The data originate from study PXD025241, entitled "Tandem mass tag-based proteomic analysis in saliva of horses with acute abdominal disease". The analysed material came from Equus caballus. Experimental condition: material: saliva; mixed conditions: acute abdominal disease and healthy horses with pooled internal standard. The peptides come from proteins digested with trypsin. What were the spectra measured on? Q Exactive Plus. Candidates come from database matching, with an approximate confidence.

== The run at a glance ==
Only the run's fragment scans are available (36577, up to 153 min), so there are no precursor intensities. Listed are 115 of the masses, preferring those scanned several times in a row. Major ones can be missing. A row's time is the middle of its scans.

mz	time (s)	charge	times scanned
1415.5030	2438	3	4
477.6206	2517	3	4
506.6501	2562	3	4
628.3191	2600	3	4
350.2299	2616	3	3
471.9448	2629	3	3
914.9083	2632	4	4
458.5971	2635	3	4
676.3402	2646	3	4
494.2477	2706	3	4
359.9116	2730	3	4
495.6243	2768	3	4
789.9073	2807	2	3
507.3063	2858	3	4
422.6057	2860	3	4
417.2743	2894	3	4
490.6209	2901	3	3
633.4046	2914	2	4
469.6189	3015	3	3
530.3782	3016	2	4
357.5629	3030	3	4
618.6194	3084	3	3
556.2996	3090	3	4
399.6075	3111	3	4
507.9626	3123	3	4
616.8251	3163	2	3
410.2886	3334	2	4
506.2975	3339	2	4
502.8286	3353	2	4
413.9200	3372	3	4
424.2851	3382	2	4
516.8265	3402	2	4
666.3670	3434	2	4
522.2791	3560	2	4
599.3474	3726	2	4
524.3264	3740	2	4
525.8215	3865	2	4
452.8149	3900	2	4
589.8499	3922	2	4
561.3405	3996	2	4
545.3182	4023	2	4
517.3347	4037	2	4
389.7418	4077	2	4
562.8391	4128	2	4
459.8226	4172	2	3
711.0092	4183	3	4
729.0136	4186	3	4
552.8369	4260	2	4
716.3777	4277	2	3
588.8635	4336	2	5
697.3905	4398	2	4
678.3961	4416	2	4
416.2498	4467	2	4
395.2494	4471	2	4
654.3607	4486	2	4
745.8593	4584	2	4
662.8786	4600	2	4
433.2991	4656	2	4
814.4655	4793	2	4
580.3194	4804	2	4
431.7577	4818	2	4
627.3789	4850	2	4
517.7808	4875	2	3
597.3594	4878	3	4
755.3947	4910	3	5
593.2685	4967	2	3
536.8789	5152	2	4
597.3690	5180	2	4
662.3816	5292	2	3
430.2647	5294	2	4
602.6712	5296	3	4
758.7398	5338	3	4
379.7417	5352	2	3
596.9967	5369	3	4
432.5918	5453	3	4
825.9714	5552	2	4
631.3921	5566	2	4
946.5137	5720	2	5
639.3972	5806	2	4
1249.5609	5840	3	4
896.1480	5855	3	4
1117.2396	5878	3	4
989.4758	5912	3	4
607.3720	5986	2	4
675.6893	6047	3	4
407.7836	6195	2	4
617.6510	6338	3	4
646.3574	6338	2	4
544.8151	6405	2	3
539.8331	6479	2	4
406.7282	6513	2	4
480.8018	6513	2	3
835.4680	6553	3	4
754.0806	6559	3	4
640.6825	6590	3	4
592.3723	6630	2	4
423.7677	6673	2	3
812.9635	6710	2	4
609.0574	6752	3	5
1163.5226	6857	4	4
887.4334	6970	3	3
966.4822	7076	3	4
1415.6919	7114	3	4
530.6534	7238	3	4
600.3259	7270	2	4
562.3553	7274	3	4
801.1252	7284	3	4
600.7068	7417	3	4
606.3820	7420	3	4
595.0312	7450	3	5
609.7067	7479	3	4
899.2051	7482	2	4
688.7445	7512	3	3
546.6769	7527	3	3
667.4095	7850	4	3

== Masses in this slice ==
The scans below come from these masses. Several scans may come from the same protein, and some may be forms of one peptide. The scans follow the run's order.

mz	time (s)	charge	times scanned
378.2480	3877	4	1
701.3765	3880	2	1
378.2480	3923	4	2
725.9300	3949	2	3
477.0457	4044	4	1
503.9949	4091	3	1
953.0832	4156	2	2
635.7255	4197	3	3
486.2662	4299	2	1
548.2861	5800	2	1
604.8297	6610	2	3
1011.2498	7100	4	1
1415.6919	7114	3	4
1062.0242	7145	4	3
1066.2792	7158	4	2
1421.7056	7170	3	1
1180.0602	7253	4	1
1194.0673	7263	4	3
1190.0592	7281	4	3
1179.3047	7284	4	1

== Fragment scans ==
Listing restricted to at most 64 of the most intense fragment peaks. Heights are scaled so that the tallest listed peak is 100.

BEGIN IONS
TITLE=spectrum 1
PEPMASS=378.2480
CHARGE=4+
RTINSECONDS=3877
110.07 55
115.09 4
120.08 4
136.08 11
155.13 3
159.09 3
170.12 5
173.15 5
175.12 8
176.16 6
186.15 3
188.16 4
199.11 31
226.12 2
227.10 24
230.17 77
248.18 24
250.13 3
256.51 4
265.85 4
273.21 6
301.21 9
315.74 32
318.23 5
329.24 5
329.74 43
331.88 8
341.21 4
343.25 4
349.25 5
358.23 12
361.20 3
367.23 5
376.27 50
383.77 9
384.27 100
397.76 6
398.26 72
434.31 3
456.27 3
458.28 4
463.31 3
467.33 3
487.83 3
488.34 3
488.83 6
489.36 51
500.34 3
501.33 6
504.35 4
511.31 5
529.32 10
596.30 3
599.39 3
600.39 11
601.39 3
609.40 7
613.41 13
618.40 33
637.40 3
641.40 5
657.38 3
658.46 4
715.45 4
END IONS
Matched peaks:
376.27  y1 +K(+229.16)
489.36  y2 +L
618.40  y3 +E
715.45  y4 +P
358.23  y4 2+
301.21  b1 +(+229.16)-A
658.46  b2 +K(+229.16)
329.74  b2 2+
398.26  b3 2+ +H
265.85  b3 3+
511.31  b5 2+ +PE
341.21  b5 3+
600.39  y3-H2O
273.21  a1
199.11  internal PE-CO
227.10  internal PE
110.07  immonium H
230.17  cleaved tag
Matches:
  (+229.16)-AK(+229.16)HPELK(+229.16) (0.99)
Protein: Ig-like domain-containing protein (H9GZV1)

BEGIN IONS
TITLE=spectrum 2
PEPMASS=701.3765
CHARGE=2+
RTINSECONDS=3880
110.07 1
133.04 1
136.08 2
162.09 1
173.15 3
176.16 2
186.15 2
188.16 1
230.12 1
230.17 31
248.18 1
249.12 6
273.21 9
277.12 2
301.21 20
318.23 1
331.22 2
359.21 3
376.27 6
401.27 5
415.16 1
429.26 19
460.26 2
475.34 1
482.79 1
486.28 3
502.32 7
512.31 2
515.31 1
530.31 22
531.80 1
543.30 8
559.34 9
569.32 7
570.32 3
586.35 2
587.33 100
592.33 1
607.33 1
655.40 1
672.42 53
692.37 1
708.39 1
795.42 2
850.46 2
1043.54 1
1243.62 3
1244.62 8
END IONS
Matched peaks:
376.27  y1 +K(+229.16)
708.39  y4 +C(+57.02)TA
795.42  y5 +S
1043.54  y7 +TF
359.21  b1 +(+229.16)-E
460.26  b2 +T
607.33  b3 +F
331.22  a1
692.37  parent-H2O 2+
133.04  immonium C(cam)
230.17  cleaved tag
Matches:
  (+229.16)-ETFSC(+57.02)TAK(+229.16) (0.90)
Protein: Ig-like domain-containing protein (H9GZV1)

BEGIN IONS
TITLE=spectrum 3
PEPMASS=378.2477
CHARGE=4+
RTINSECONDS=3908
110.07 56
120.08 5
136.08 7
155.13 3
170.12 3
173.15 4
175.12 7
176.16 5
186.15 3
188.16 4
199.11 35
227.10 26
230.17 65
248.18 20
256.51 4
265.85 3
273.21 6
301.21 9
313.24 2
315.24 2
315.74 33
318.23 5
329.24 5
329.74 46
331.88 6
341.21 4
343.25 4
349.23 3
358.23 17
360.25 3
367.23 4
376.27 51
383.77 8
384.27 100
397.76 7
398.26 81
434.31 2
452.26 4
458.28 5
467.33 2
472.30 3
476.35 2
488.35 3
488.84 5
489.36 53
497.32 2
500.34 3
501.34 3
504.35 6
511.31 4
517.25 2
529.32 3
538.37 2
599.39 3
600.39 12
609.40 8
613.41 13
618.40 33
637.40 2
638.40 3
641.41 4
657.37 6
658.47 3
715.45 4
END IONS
Same precursor as scan 1. Shared peaks include scan 1's b3 3+, b5 2+, b5 3+, y1, y2, y3, y4 and y4 2+.
Matched peaks:
376.27  y1 +K(+229.16)
489.36  y2 +L
618.40  y3 +E
715.45  y4 +P
358.23  y4 2+
301.21  b1 +(+229.16)-A
658.47  b2 +K(+229.16)
329.74  b2 2+
398.26  b3 2+ +H
265.85  b3 3+
511.31  b5 2+ +PE
341.21  b5 3+
600.39  y3-H2O
273.21  a1
199.11  internal PE-CO
227.10  internal PE
110.07  immonium H
230.17  cleaved tag
Matches:
  (+229.16)-AK(+229.16)HPELK(+229.16) (0.99)
Protein: Ig-like domain-containing protein (H9GZV1)

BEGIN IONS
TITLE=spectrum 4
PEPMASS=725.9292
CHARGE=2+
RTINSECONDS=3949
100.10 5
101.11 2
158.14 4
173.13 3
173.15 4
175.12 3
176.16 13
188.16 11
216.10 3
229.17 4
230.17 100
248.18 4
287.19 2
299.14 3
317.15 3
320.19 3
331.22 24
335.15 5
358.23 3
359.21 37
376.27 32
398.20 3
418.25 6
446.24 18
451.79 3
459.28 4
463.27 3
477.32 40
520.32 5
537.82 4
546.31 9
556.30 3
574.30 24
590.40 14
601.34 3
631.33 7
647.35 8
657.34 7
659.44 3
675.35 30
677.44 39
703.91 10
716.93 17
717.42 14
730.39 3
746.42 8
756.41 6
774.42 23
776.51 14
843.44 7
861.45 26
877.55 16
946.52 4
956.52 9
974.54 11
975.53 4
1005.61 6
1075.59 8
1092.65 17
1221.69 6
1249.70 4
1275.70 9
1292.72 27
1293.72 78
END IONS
Matched peaks:
376.27  y1 +K(+229.16)
477.32  y2 +T
590.40  y3 +I
677.44  y4 +S
776.51  y5 +V
877.55  y6 +T
1005.61  y7 +Q
1092.65  y8 +S
359.21  b1 +(+229.16)-E
446.24  b2 +S
574.30  b3 +Q
675.35  b4 +T
774.42  b5 +V
861.45  b6 +S
974.54  b7 +I
1075.59  b8 +T
537.82  y8-H2O 2+
556.30  b3-H2O
657.34  b4-H2O
756.41  b5-H2O
843.44  b6-H2O
956.52  b7-H2O
331.22  a1
418.25  a2
546.31  a3
647.35  a4
746.42  a5
716.93  parent-H2O 2+
717.42  parent-NH3 2+
216.10  internal SQ
299.14  internal SQT-H2O
317.15  internal SQT
230.17  cleaved tag
Matches:
  (+229.16)-ESQTVSITK(+229.16) (0.99)
Protein: Ig-like domain-containing protein (H9GZV1)

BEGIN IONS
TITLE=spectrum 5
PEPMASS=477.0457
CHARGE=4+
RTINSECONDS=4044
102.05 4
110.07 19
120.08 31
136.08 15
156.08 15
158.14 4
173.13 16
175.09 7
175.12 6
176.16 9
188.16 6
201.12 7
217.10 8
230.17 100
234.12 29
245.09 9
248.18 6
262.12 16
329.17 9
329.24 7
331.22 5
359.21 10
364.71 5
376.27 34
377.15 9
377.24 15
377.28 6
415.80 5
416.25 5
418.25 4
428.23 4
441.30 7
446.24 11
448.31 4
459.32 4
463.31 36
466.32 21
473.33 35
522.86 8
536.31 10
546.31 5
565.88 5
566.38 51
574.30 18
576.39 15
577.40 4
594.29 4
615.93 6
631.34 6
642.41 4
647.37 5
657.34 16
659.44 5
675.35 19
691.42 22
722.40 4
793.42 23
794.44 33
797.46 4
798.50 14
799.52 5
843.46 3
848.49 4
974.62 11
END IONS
Compared with scan 4, this peptide measures about 454.31 Da heavier. The peaks in common include that scan's b1, b2, b3, b4 and y1.
Matched peaks:
376.27  y1 +K(+229.16)
473.33  y2 +P
415.80  y3 2+ +K(+229.16)
466.32  y4 2+ +T
522.86  y5 2+ +I
566.38  y6 2+ +S
359.21  b1 +(+229.16)-E
446.24  b2 +S
574.30  b3 +Q
675.35  b4 +T
428.23  b2-H2O
657.34  b4-H2O
331.22  a1
418.25  a2
546.31  a3
102.05  immonium E
230.17  cleaved tag
Matches:
  (+229.16)-ESQTVSITK(+229.16)PK(+229.16) (0.99)
Protein: Ig-like domain-containing protein (H9GZV1)

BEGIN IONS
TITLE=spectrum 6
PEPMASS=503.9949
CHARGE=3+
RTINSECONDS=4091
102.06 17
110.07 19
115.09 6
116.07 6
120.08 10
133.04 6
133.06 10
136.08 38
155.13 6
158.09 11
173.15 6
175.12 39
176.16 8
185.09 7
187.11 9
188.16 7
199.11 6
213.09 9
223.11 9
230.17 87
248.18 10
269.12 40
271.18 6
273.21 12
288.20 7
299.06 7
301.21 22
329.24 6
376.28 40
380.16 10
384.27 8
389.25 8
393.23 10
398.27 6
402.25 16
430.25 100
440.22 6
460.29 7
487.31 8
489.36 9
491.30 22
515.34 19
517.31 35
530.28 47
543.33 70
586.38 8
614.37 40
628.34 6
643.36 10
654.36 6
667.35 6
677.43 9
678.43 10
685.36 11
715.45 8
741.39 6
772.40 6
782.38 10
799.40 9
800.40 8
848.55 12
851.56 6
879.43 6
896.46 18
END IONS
Matched peaks:
376.28  y1 +K(+229.16)
489.36  y2 +L
715.45  y4 +PE
301.21  b1 +(+229.16)-A
398.27  b3 2+ +K(+229.16)H
273.21  a1
102.06  immonium E
110.07  immonium H
230.17  cleaved tag
Matches:
  (+229.16)-AK(+229.16)HPELK(+229.16) (0.45)
  something else (0.55)
Protein: Ig-like domain-containing protein (H9GZV1), if the peptide is right

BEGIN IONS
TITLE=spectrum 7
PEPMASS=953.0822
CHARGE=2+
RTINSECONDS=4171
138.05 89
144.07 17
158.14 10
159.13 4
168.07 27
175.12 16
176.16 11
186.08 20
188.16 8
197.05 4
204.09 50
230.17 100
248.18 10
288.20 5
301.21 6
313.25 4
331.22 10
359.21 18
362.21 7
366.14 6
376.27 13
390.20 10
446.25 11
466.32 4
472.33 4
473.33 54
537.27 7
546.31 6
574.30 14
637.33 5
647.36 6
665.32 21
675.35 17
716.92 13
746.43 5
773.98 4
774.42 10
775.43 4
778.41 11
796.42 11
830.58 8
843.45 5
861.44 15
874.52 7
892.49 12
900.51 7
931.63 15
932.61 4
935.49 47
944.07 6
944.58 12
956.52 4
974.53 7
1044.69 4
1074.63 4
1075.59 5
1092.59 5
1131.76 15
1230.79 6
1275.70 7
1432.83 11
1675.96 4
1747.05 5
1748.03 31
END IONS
Same neutral mass as scan 5, at another charge, but 2 min later. Recurring here: that scan's b1, b2, b3, b4, y1 and y2.
Matched peaks:
376.27  y1 +K(+229.16)
473.33  y2 +P
830.58  y3 +K(+229.16)
931.63  y4 +T
1131.76  y6 +SI
773.98  y10 2+
359.21  b1 +(+229.16)-E
446.25  b2 +S
574.30  b3 +Q
675.35  b4 +T
774.42  b5 +V
861.44  b6 +S
974.53  b7 +I
1075.59  b8 +T
1432.83  b9 +K(+229.16)
716.92  b9 2+
843.45  b6-H2O
956.52  b7-H2O
331.22  a1
546.31  a3
647.36  a4
746.43  a5
944.07  parent-H2O 2+
944.58  parent-NH3 2+
230.17  cleaved tag
Matches:
  (+229.16)-ESQTVSITK(+229.16)PK(+229.16) (0.99)
Protein: Ig-like domain-containing protein (H9GZV1)

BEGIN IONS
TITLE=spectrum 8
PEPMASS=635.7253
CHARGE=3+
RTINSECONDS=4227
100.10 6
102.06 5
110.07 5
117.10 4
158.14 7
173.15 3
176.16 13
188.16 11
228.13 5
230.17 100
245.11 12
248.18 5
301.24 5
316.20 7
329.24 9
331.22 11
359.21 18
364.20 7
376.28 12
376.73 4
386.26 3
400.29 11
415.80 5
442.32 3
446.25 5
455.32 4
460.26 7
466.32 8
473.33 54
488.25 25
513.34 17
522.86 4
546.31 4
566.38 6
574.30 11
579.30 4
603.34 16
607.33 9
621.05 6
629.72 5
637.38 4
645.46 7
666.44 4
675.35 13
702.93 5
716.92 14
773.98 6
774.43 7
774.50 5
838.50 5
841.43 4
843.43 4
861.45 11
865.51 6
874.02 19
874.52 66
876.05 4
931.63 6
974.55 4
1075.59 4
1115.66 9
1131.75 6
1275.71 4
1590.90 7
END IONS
The same neutral mass as scan 5, in a different charge state, but 3 min later. The peaks in common include scan 5's b3, b4, y1, y2, y3 2+, y4 2+, y5 2+ and y6 2+.
Matched peaks:
376.28  y1 +K(+229.16)
473.33  y2 +P
415.80  y3 2+ +K(+229.16)
931.63  y4 +T
466.32  y4 2+
522.86  y5 2+ +I
1131.75  y6 +S
566.38  y6 2+
666.44  y8 2+ +TV
773.98  y10 2+ +SQ
359.21  b1 +(+229.16)-E
446.25  b2 +S
574.30  b3 +Q
675.35  b4 +T
861.45  b6 +VS
1075.59  b8 +IT
716.92  b9 2+ +K(+229.16)
455.32  y2-H2O
331.22  a1
546.31  a3
629.72  parent-H2O 3+
102.06  immonium E
230.17  cleaved tag
Matches:
  (+229.16)-ESQTVSITK(+229.16)PK(+229.16) (0.99)
Protein: Ig-like domain-containing protein (H9GZV1)

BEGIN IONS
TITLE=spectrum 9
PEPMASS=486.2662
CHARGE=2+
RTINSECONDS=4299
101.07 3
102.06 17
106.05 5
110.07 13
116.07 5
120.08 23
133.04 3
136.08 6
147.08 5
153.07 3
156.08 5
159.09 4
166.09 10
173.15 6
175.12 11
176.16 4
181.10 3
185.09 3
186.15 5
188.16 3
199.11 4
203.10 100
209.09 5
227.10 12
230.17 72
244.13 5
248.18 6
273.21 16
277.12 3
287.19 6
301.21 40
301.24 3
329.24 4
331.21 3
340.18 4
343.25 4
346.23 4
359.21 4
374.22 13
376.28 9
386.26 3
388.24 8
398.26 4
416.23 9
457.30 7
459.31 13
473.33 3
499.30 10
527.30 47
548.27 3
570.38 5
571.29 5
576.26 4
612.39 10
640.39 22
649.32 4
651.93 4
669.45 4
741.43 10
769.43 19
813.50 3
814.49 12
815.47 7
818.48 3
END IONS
Matched peaks:
106.05  y1 +S
203.10  y2 +P
301.21  b1 +(+229.16)-A
398.26  b2 +P
527.30  b3 +E
640.39  b4 +L
769.43  b5 +E
185.09  y2-H2O
273.21  a1
499.30  a3
612.39  a4
741.43  a5
340.18  internal PEL
102.06  immonium E
230.17  cleaved tag
Matches:
  (+229.16)-APELEPS (0.98)
Protein: Ig-like domain-containing protein (H9GZV1)

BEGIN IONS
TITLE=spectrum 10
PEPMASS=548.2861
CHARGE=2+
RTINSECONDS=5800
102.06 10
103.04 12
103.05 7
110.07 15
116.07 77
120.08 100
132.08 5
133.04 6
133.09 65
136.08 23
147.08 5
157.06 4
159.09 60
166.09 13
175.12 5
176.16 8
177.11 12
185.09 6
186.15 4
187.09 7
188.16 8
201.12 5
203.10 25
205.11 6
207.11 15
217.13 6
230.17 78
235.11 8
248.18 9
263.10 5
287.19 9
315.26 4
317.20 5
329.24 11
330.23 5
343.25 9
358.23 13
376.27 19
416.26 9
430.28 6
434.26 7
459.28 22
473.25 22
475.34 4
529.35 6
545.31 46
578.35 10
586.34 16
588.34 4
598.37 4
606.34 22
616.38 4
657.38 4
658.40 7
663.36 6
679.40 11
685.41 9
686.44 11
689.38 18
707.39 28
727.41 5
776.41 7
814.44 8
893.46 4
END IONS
Matched peaks:
116.07  y1 +P
203.10  y2 +S
287.19  b1 +(+229.16)-G
358.23  b2 +A
459.28  b3 +T
606.34  b4 +F
707.39  b5 +T
893.46  b6 +W
185.09  y2-H2O
588.34  b4-H2O
689.38  b5-H2O
330.23  a2
578.35  a4
679.40  a5
120.08  immonium F
159.09  immonium W
230.17  cleaved tag
Matches:
  (+229.16)-GATFTWSP (0.99)
Protein: Ig-like domain-containing protein (H9GZV1)

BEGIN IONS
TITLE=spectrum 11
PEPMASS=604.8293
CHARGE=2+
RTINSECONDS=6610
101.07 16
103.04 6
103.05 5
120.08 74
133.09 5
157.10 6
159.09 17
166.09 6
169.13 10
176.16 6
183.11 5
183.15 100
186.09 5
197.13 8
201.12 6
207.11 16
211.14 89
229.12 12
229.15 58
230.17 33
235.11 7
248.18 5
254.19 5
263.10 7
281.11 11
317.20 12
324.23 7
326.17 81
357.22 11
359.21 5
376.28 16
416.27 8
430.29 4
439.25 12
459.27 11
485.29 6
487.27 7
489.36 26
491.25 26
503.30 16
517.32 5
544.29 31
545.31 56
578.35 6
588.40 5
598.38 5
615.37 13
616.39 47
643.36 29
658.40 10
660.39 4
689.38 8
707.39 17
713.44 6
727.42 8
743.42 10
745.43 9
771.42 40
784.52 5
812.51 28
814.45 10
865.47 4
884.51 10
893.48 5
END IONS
Matched peaks:
229.15  y2 +PL
459.27  b3 +(+229.16)-GAT
707.39  b5 +FT
893.48  b6 +W
211.14  y2-H2O
689.38  b5-H2O
865.47  a6
120.08  immonium F
159.09  immonium W
230.17  cleaved tag
Matches:
  (+229.16)-GATFTWSPL (0.40)
  something else (0.60)
Protein: Ig-like domain-containing protein (H9GZV1), if the peptide is right

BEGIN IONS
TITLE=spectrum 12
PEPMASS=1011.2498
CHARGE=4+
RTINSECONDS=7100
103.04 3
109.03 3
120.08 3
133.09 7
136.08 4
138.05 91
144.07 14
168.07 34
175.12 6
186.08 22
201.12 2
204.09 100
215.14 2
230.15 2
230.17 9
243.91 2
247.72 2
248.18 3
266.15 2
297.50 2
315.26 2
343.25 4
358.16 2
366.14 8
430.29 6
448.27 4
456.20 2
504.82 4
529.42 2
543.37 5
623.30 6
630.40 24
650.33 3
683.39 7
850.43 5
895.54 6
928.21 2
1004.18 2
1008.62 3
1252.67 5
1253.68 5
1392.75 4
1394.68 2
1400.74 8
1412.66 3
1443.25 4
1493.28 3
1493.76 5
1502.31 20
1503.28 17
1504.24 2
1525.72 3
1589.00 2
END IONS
Matched peaks: none
Matches: not identified

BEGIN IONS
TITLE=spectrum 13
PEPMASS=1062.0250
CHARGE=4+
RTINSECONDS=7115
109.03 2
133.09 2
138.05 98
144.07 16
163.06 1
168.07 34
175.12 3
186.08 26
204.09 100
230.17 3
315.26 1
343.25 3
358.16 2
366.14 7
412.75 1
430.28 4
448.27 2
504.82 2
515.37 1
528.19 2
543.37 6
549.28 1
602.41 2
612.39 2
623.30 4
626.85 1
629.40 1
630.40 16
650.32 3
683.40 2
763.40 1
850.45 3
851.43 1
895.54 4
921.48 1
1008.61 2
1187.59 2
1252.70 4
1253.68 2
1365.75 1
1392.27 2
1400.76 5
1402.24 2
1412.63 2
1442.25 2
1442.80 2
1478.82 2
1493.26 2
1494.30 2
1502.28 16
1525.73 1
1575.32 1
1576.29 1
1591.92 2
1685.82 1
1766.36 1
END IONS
Matched peaks:
175.12  y1 +R
549.28  y4 +C(+57.02)TL
650.32  y5 +T
763.40  y6 +L
850.45  y7 +S
921.48  y8 +A
343.25  b1 +(+229.16)-L
430.28  b2 +S
543.37  b3 +L
630.40  b4 +S
895.54  b7 +PPA
1008.61  b8 +I
1252.70  b10 +ED
1591.92  b13 +LLL
612.39  b4-H2O
315.26  a1
515.37  a3
602.41  a4
138.05  oxonium HexNAc fragment
144.07  oxonium HexNAc fragment
168.07  oxonium HexNAc-2H2O
186.08  oxonium HexNAc-H2O
204.09  oxonium HexNAc
366.14  oxonium HexHexNAc
528.19  oxonium Hex2HexNAc
1400.76  Y0 2+
1575.32  Y1+Fuc 2+
358.16  internal IED
623.30  internal PPAIED
230.17  cleaved tag
Matches:
  (+229.16)-LSLSPPAIEDLLLSSN(+1444.53)ASLTC(+57.02)TLR (0.90)
Protein: Ig-like domain-containing protein (H9GZV1)

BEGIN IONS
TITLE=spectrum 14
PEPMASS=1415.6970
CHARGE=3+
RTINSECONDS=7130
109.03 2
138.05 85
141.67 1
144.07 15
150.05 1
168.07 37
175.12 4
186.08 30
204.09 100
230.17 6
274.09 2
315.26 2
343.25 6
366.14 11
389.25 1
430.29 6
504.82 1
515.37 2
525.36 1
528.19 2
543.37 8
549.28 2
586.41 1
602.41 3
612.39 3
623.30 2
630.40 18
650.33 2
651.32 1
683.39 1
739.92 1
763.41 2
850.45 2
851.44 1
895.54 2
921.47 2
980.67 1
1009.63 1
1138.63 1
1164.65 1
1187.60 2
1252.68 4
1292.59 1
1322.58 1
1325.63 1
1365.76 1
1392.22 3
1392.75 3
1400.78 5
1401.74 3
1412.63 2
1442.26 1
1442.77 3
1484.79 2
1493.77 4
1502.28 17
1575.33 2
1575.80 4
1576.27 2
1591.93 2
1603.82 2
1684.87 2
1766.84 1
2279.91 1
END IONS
Matched peaks:
175.12  y1 +R
389.25  y3 +TL
549.28  y4 +C(+57.02)
650.33  y5 +T
763.41  y6 +L
850.45  y7 +S
921.47  y8 +A
343.25  b1 +(+229.16)-L
430.29  b2 +S
543.37  b3 +L
630.40  b4 +S
895.54  b7 +PPA
1252.68  b10 +IED
1365.76  b11 +L
1591.93  b13 +LL
525.36  b3-H2O
612.39  b4-H2O
315.26  a1
515.37  a3
602.41  a4
138.05  oxonium HexNAc fragment
144.07  oxonium HexNAc fragment
168.07  oxonium HexNAc-2H2O
186.08  oxonium HexNAc-H2O
204.09  oxonium HexNAc
366.14  oxonium HexHexNAc
528.19  oxonium Hex2HexNAc
1400.78  Y0 2+
1575.33  Y1+Fuc 2+
1684.87  Y3 2+
623.30  internal PPAIED
230.17  cleaved tag
Matches:
  (+229.16)-LSLSPPAIEDLLLSSN(+1444.53)ASLTC(+57.02)TLR (0.90)
Protein: Ig-like domain-containing protein (H9GZV1)

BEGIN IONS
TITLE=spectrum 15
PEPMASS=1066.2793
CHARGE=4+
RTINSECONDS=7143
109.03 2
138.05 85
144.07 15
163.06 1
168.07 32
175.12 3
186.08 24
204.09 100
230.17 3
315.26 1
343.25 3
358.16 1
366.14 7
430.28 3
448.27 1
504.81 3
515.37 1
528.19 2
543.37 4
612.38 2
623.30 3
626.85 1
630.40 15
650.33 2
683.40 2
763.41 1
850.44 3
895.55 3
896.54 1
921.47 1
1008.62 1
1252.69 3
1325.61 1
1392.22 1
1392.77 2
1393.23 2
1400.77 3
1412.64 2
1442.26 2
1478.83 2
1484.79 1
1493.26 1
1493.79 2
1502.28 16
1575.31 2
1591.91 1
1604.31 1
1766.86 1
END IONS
Matched peaks:
175.12  y1 +R
650.33  y5
763.41  y6 +L
850.44  y7 +S
921.47  y8 +A
343.25  b1 +(+229.16)-L
430.28  b2 +S
543.37  b3 +L
630.40  b4 +S
895.55  b7 +PPA
1008.62  b8 +I
1252.69  b10 +ED
612.38  b4-H2O
315.26  a1
515.37  a3
138.05  oxonium HexNAc fragment
144.07  oxonium HexNAc fragment
168.07  oxonium HexNAc-2H2O
186.08  oxonium HexNAc-H2O
204.09  oxonium HexNAc
366.14  oxonium HexHexNAc
528.19  oxonium Hex2HexNAc
1400.77  Y0 2+
1502.28  Y1 2+
358.16  internal IED
623.30  internal PPAIED
230.17  cleaved tag
Matches:
  (+229.16)-LSLSPPAIEDLLLSSNASLTC(+57.02)TLR with an N-glycan of about 1461 Da, composition not settled, taking the precursor as the M+1 isotope peak (0.90)
Protein: Ig-like domain-containing protein (H9GZV1)

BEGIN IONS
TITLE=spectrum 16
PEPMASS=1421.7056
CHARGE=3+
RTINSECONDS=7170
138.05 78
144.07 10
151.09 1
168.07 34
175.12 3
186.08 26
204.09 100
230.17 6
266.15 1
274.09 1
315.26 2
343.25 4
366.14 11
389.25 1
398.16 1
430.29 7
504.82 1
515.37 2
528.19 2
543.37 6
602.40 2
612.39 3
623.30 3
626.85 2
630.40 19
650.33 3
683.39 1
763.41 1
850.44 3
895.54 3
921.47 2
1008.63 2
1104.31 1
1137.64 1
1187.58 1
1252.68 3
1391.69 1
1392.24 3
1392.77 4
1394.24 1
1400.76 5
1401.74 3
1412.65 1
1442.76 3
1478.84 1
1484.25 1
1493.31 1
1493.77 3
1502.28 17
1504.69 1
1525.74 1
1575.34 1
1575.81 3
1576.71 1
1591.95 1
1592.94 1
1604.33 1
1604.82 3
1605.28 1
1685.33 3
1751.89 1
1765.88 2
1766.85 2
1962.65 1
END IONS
Matched peaks:
175.12  y1 +R
389.25  y3 +TL
650.33  y5 +TC(+57.02)
763.41  y6 +L
850.44  y7 +S
921.47  y8 +A
343.25  b1 +(+229.16)-L
430.29  b2 +S
543.37  b3 +L
630.40  b4 +S
895.54  b7 +PPA
1008.63  b8 +I
1252.68  b10 +ED
1478.84  b12 +LL
1591.95  b13 +L
612.39  b4-H2O
315.26  a1
515.37  a3
602.40  a4
138.05  oxonium HexNAc fragment
144.07  oxonium HexNAc fragment
168.07  oxonium HexNAc-2H2O
186.08  oxonium HexNAc-H2O
204.09  oxonium HexNAc
366.14  oxonium HexHexNAc
528.19  oxonium Hex2HexNAc
1400.76  Y0 2+
1502.28  Y1 2+
1765.88  Y4 2+
266.15  internal PPA
623.30  internal PPAIED
230.17  cleaved tag
1592.94  b13 isotope
Matches:
  (+229.16)-LSLSPPAIEDLLLSSNASLTC(+57.02)TLR with an N-glycan of about 1461 Da, composition not settled, taking the precursor as the M+2 isotope peak (0.90)
Protein: Ig-like domain-containing protein (H9GZV1)

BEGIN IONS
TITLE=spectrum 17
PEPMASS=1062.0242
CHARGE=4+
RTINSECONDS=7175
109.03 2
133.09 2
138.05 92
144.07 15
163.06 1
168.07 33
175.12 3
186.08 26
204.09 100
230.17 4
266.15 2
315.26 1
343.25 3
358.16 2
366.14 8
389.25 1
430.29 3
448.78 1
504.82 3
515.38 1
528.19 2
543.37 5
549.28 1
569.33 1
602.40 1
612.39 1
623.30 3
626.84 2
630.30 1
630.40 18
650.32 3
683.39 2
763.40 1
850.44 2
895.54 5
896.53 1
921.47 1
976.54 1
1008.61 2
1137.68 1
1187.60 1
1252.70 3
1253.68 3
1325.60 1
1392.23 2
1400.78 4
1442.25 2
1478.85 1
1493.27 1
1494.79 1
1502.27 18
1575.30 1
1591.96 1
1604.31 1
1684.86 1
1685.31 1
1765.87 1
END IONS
Matched peaks:
175.12  y1 +R
389.25  y3 +TL
549.28  y4 +C(+57.02)
650.32  y5 +T
763.40  y6 +L
850.44  y7 +S
921.47  y8 +A
343.25  b1 +(+229.16)-L
430.29  b2 +S
543.37  b3 +L
630.40  b4 +S
895.54  b7 +PPA
1008.61  b8 +I
1137.68  b9 +E
1252.70  b10 +D
1478.85  b12 +LL
1591.96  b13 +L
612.39  b4-H2O
315.26  a1
515.38  a3
602.40  a4
138.05  oxonium HexNAc fragment
144.07  oxonium HexNAc fragment
168.07  oxonium HexNAc-2H2O
186.08  oxonium HexNAc-H2O
204.09  oxonium HexNAc
366.14  oxonium HexHexNAc
528.19  oxonium Hex2HexNAc
1400.78  Y0 2+
1684.86  Y3 2+
1765.87  Y4 2+
266.15  internal PPA
358.16  internal IED
623.30  internal PPAIED
230.17  cleaved tag
Matches:
  (+229.16)-LSLSPPAIEDLLLSSNASLTC(+57.02)TLR plus an N-glycan near 1445 Da; its composition is open (0.90)
Protein: Ig-like domain-containing protein (H9GZV1)

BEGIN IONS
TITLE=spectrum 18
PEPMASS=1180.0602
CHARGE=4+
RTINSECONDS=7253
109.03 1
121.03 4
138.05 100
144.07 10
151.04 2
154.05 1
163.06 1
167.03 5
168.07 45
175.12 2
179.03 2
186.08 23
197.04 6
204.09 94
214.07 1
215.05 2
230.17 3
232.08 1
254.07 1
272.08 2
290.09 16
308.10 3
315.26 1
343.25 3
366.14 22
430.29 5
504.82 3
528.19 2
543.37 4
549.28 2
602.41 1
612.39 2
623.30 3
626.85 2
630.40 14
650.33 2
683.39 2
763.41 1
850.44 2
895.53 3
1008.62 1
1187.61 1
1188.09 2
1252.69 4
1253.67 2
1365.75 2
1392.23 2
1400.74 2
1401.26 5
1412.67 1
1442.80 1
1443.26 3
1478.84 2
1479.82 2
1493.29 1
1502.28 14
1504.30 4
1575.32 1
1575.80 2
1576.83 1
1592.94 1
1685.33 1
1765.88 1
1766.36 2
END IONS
Matched peaks:
175.12  y1 +R
549.28  y4 +C(+57.02)TL
650.33  y5 +T
763.41  y6 +L
850.44  y7 +S
343.25  b1 +(+229.16)-L
430.29  b2 +S
543.37  b3 +L
630.40  b4 +S
895.53  b7 +PPA
1008.62  b8 +I
1252.69  b10 +ED
612.39  b4-H2O
315.26  a1
602.41  a4
138.05  oxonium HexNAc fragment
144.07  oxonium HexNAc fragment
168.07  oxonium HexNAc-2H2O
186.08  oxonium HexNAc-H2O
204.09  oxonium HexNAc
366.14  oxonium HexHexNAc
528.19  oxonium Hex2HexNAc
1575.32  Y1+Fuc 2+
1765.88  Y4 2+
623.30  internal PPAIED
230.17  cleaved tag
Matches:
  (+229.16)-LSLSPPAIEDLLLSSNASLTC(+57.02)TLR with an N-glycan of about 1915 Da, composition not settled, taking the precursor as the M+2 isotope peak (0.90)
Protein: Ig-like domain-containing protein (H9GZV1)

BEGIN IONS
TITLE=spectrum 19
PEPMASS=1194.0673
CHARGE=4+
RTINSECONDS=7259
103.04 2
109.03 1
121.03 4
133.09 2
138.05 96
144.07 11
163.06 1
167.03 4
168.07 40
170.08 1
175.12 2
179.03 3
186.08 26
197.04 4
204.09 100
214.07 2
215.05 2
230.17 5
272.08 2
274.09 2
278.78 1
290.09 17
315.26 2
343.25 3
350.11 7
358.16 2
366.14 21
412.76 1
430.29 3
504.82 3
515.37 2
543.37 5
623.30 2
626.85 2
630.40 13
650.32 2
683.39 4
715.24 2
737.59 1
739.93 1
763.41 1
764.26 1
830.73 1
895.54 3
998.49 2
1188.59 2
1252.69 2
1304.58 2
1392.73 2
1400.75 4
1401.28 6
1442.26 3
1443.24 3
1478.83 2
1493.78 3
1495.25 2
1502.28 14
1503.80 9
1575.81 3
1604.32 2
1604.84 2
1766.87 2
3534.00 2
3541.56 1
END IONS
Matched peaks: none
Matches: no confident match

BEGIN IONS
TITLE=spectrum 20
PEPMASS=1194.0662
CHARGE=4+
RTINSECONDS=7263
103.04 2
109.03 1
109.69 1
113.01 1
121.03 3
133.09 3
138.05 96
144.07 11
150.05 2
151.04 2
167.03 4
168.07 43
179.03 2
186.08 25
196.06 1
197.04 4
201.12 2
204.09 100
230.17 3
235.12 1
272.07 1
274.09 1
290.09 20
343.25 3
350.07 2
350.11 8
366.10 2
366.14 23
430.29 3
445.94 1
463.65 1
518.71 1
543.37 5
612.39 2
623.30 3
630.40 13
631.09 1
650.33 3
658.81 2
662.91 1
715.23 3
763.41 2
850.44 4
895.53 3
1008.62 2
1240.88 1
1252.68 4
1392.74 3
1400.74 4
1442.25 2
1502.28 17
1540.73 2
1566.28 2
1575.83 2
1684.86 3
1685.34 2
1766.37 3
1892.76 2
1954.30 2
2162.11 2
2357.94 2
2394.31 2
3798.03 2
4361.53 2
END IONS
Matched peaks:
650.33  y5
763.41  y6 +L
850.44  y7 +S
343.25  b1 +(+229.16)-L
430.29  b2 +S
543.37  b3 +L
630.40  b4 +S
895.53  b7 +PPA
1008.62  b8 +I
1252.68  b10 +ED
612.39  b4-H2O
2394.31  b21-H2O
138.05  oxonium HexNAc fragment
144.07  oxonium HexNAc fragment
168.07  oxonium HexNAc-2H2O
186.08  oxonium HexNAc-H2O
204.09  oxonium HexNAc
366.14  oxonium HexHexNAc
1400.74  Y0 2+
1684.86  Y3 2+
201.12  internal SL
623.30  internal PPAIED
230.17  cleaved tag
Matches:
  (+229.16)-LSLSPPAIEDLLLSSNASLTC(+57.02)TLR carrying about 1972 Da of N-glycan of unsettled composition, taking the precursor as the M+1 isotope peak (0.90)
Protein: Ig-like domain-containing protein (H9GZV1)

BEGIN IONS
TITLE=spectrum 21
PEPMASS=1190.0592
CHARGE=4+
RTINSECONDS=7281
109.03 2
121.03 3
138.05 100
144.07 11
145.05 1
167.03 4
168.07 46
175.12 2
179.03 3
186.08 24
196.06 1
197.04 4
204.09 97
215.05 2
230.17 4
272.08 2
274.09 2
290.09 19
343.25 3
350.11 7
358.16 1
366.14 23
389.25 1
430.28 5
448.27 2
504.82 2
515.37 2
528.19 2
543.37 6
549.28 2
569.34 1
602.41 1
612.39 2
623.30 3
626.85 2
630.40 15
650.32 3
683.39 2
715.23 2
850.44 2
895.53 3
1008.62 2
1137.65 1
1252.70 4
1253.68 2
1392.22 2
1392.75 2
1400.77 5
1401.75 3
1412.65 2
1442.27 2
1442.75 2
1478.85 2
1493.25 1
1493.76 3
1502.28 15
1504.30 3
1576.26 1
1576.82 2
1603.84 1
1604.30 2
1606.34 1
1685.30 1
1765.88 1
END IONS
Matched peaks:
175.12  y1 +R
389.25  y3 +TL
549.28  y4 +C(+57.02)
650.32  y5 +T
850.44  y7 +SL
343.25  b1 +(+229.16)-L
430.28  b2 +S
543.37  b3 +L
630.40  b4 +S
895.53  b7 +PPA
1008.62  b8 +I
1137.65  b9 +E
1252.70  b10 +D
1478.85  b12 +LL
612.39  b4-H2O
515.37  a3
602.41  a4
138.05  oxonium HexNAc fragment
144.07  oxonium HexNAc fragment
168.07  oxonium HexNAc-2H2O
186.08  oxonium HexNAc-H2O
204.09  oxonium HexNAc
366.14  oxonium HexHexNAc
528.19  oxonium Hex2HexNAc
1400.77  Y0 2+
1603.84  Y2 2+
1765.88  Y4 2+
358.16  internal IED
623.30  internal PPAIED
230.17  cleaved tag
Matches:
  (+229.16)-LSLSPPAIEDLLLSSNASLTC(+57.02)TLR with an N-glycan of about 1956 Da, composition not settled, taking the precursor as the M+1 isotope peak (0.90)
Protein: Ig-like domain-containing protein (H9GZV1)

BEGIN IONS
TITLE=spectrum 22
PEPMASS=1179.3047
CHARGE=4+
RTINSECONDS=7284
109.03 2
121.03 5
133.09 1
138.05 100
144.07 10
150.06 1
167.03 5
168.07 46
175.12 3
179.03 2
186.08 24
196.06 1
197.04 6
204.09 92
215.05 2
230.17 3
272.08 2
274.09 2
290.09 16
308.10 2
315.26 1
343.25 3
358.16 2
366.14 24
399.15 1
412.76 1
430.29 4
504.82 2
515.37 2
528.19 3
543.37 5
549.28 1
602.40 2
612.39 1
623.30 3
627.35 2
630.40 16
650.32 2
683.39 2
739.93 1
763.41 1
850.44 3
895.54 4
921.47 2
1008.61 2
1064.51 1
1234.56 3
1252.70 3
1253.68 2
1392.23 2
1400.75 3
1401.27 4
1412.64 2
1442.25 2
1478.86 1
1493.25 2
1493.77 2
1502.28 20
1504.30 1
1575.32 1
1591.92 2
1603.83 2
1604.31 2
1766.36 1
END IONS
Matched peaks:
175.12  y1 +R
549.28  y4 +C(+57.02)TL
650.32  y5 +T
763.41  y6 +L
850.44  y7 +S
921.47  y8 +A
343.25  b1 +(+229.16)-L
430.29  b2 +S
543.37  b3 +L
630.40  b4 +S
895.54  b7 +PPA
1008.61  b8 +I
1252.70  b10 +ED
1478.86  b12 +LL
612.39  b4-H2O
315.26  a1
515.37  a3
602.40  a4
138.05  oxonium HexNAc fragment
144.07  oxonium HexNAc fragment
168.07  oxonium HexNAc-2H2O
186.08  oxonium HexNAc-H2O
204.09  oxonium HexNAc
290.09  oxonium NeuGc-H2O
308.10  oxonium NeuGc
366.14  oxonium HexHexNAc
528.19  oxonium Hex2HexNAc
1400.75  Y0 2+
1575.32  Y1+Fuc 2+
1603.83  Y2 2+
358.16  internal IED
623.30  internal PPAIED
230.17  cleaved tag
Matches:
  (+229.16)-LSLSPPAIEDLLLSSN(+1913.68)ASLTC(+57.02)TLR (0.90)
Protein: Ig-like domain-containing protein (H9GZV1)

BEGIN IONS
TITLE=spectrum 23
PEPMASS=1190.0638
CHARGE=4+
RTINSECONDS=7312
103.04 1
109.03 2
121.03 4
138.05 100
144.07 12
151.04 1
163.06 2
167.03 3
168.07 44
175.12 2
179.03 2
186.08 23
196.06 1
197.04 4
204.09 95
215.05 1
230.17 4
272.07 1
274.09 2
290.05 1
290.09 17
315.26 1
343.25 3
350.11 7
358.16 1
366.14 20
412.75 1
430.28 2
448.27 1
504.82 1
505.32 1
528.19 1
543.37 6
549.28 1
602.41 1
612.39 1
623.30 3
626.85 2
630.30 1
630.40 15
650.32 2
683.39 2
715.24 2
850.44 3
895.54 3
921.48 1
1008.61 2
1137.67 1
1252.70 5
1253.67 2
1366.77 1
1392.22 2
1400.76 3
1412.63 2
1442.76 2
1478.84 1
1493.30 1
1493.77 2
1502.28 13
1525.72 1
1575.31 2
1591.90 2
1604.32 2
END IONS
Matched peaks:
175.12  y1 +R
549.28  y4 +C(+57.02)TL
650.32  y5 +T
850.44  y7 +SL
921.48  y8 +A
343.25  b1 +(+229.16)-L
430.28  b2 +S
543.37  b3 +L
630.40  b4 +S
895.54  b7 +PPA
1008.61  b8 +I
1137.67  b9 +E
1252.70  b10 +D
1478.84  b12 +LL
612.39  b4-H2O
315.26  a1
602.41  a4
138.05  oxonium HexNAc fragment
144.07  oxonium HexNAc fragment
168.07  oxonium HexNAc-2H2O
186.08  oxonium HexNAc-H2O
204.09  oxonium HexNAc
366.14  oxonium HexHexNAc
528.19  oxonium Hex2HexNAc
1400.76  Y0 2+
1575.31  Y1+Fuc 2+
623.30  internal PPAIED
230.17  cleaved tag
Matches:
  (+229.16)-LSLSPPAIEDLLLSSNASLTC(+57.02)TLR carrying about 1956 Da of N-glycan of unsettled composition, taking the precursor as the M+1 isotope peak (0.90)
Protein: Ig-like domain-containing protein (H9GZV1)

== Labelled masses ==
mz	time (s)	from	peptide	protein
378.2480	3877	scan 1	(+229.16)-AK(+229.16)HPELK(+229.16)	Ig-like domain-containing protein (H9GZV1)
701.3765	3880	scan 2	(+229.16)-ETFSC(+57.02)TAK(+229.16)	Ig-like domain-containing protein (H9GZV1)
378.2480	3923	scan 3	(+229.16)-AK(+229.16)HPELK(+229.16)	Ig-like domain-containing protein (H9GZV1)
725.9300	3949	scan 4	(+229.16)-ESQTVSITK(+229.16)	Ig-like domain-containing protein (H9GZV1)
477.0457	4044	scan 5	(+229.16)-ESQTVSITK(+229.16)PK(+229.16)	Ig-like domain-containing protein (H9GZV1)
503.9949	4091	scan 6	(+229.16)-AK(+229.16)HPELK(+229.16) (only a guess)	Ig-like domain-containing protein (H9GZV1), if the peptide is right
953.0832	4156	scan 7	(+229.16)-ESQTVSITK(+229.16)PK(+229.16)	Ig-like domain-containing protein (H9GZV1)
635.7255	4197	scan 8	(+229.16)-ESQTVSITK(+229.16)PK(+229.16)	Ig-like domain-containing protein (H9GZV1)
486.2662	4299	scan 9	(+229.16)-APELEPS	Ig-like domain-containing protein (H9GZV1)
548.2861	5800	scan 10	(+229.16)-GATFTWSP	Ig-like domain-containing protein (H9GZV1)
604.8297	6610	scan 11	(+229.16)-GATFTWSPL (only a guess)	Ig-like domain-containing protein (H9GZV1), if the peptide is right
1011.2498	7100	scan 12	unknown	-
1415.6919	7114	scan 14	(+229.16)-LSLSPPAIEDLLLSSN(+1444.53)ASLTC(+57.02)TLR	Ig-like domain-containing protein (H9GZV1)
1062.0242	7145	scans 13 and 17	(+229.16)-LSLSPPAIEDLLLSSN(+1444.53)ASLTC(+57.02)TLR	Ig-like domain-containing protein (H9GZV1)
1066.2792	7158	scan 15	(+229.16)-LSLSPPAIEDLLLSSNASLTC(+57.02)TLR, glycosylated (about 1461 Da of glycan, composition uncertain), taking the precursor as the M+1 isotope peak	Ig-like domain-containing protein (H9GZV1)
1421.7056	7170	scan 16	(+229.16)-LSLSPPAIEDLLLSSNASLTC(+57.02)TLR plus an N-glycan near 1461 Da; its composition is open, taking the precursor as the M+2 isotope peak	Ig-like domain-containing protein (H9GZV1)
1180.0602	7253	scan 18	(+229.16)-LSLSPPAIEDLLLSSNASLTC(+57.02)TLR carrying about 1915 Da of N-glycan of unsettled composition, taking the precursor as the M+2 isotope peak	Ig-like domain-containing protein (H9GZV1)
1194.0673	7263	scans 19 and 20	(+229.16)-LSLSPPAIEDLLLSSNASLTC(+57.02)TLR, glycosylated (about 1972 Da of glycan, composition uncertain), taking the precursor as the M+1 isotope peak	Ig-like domain-containing protein (H9GZV1)
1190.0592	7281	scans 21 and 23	(+229.16)-LSLSPPAIEDLLLSSNASLTC(+57.02)TLR plus an N-glycan near 1956 Da; its composition is open, taking the precursor as the M+1 isotope peak	Ig-like domain-containing protein (H9GZV1)
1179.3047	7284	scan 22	(+229.16)-LSLSPPAIEDLLLSSN(+1913.68)ASLTC(+57.02)TLR	Ig-like domain-containing protein (H9GZV1)

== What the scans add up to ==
- Scans 1, 2, 3, 4, 5, 7, 8, 9, 10, 13, 14, 15, 16, 17, 18, 20, 21, 22 and 23: 7 peptides of Ig-like domain-containing protein (H9GZV1). These scans cover residues 135-158, 165-172, 182-188 and 208-231 of its 362 residues. Scans 6 and 11 may belong here too.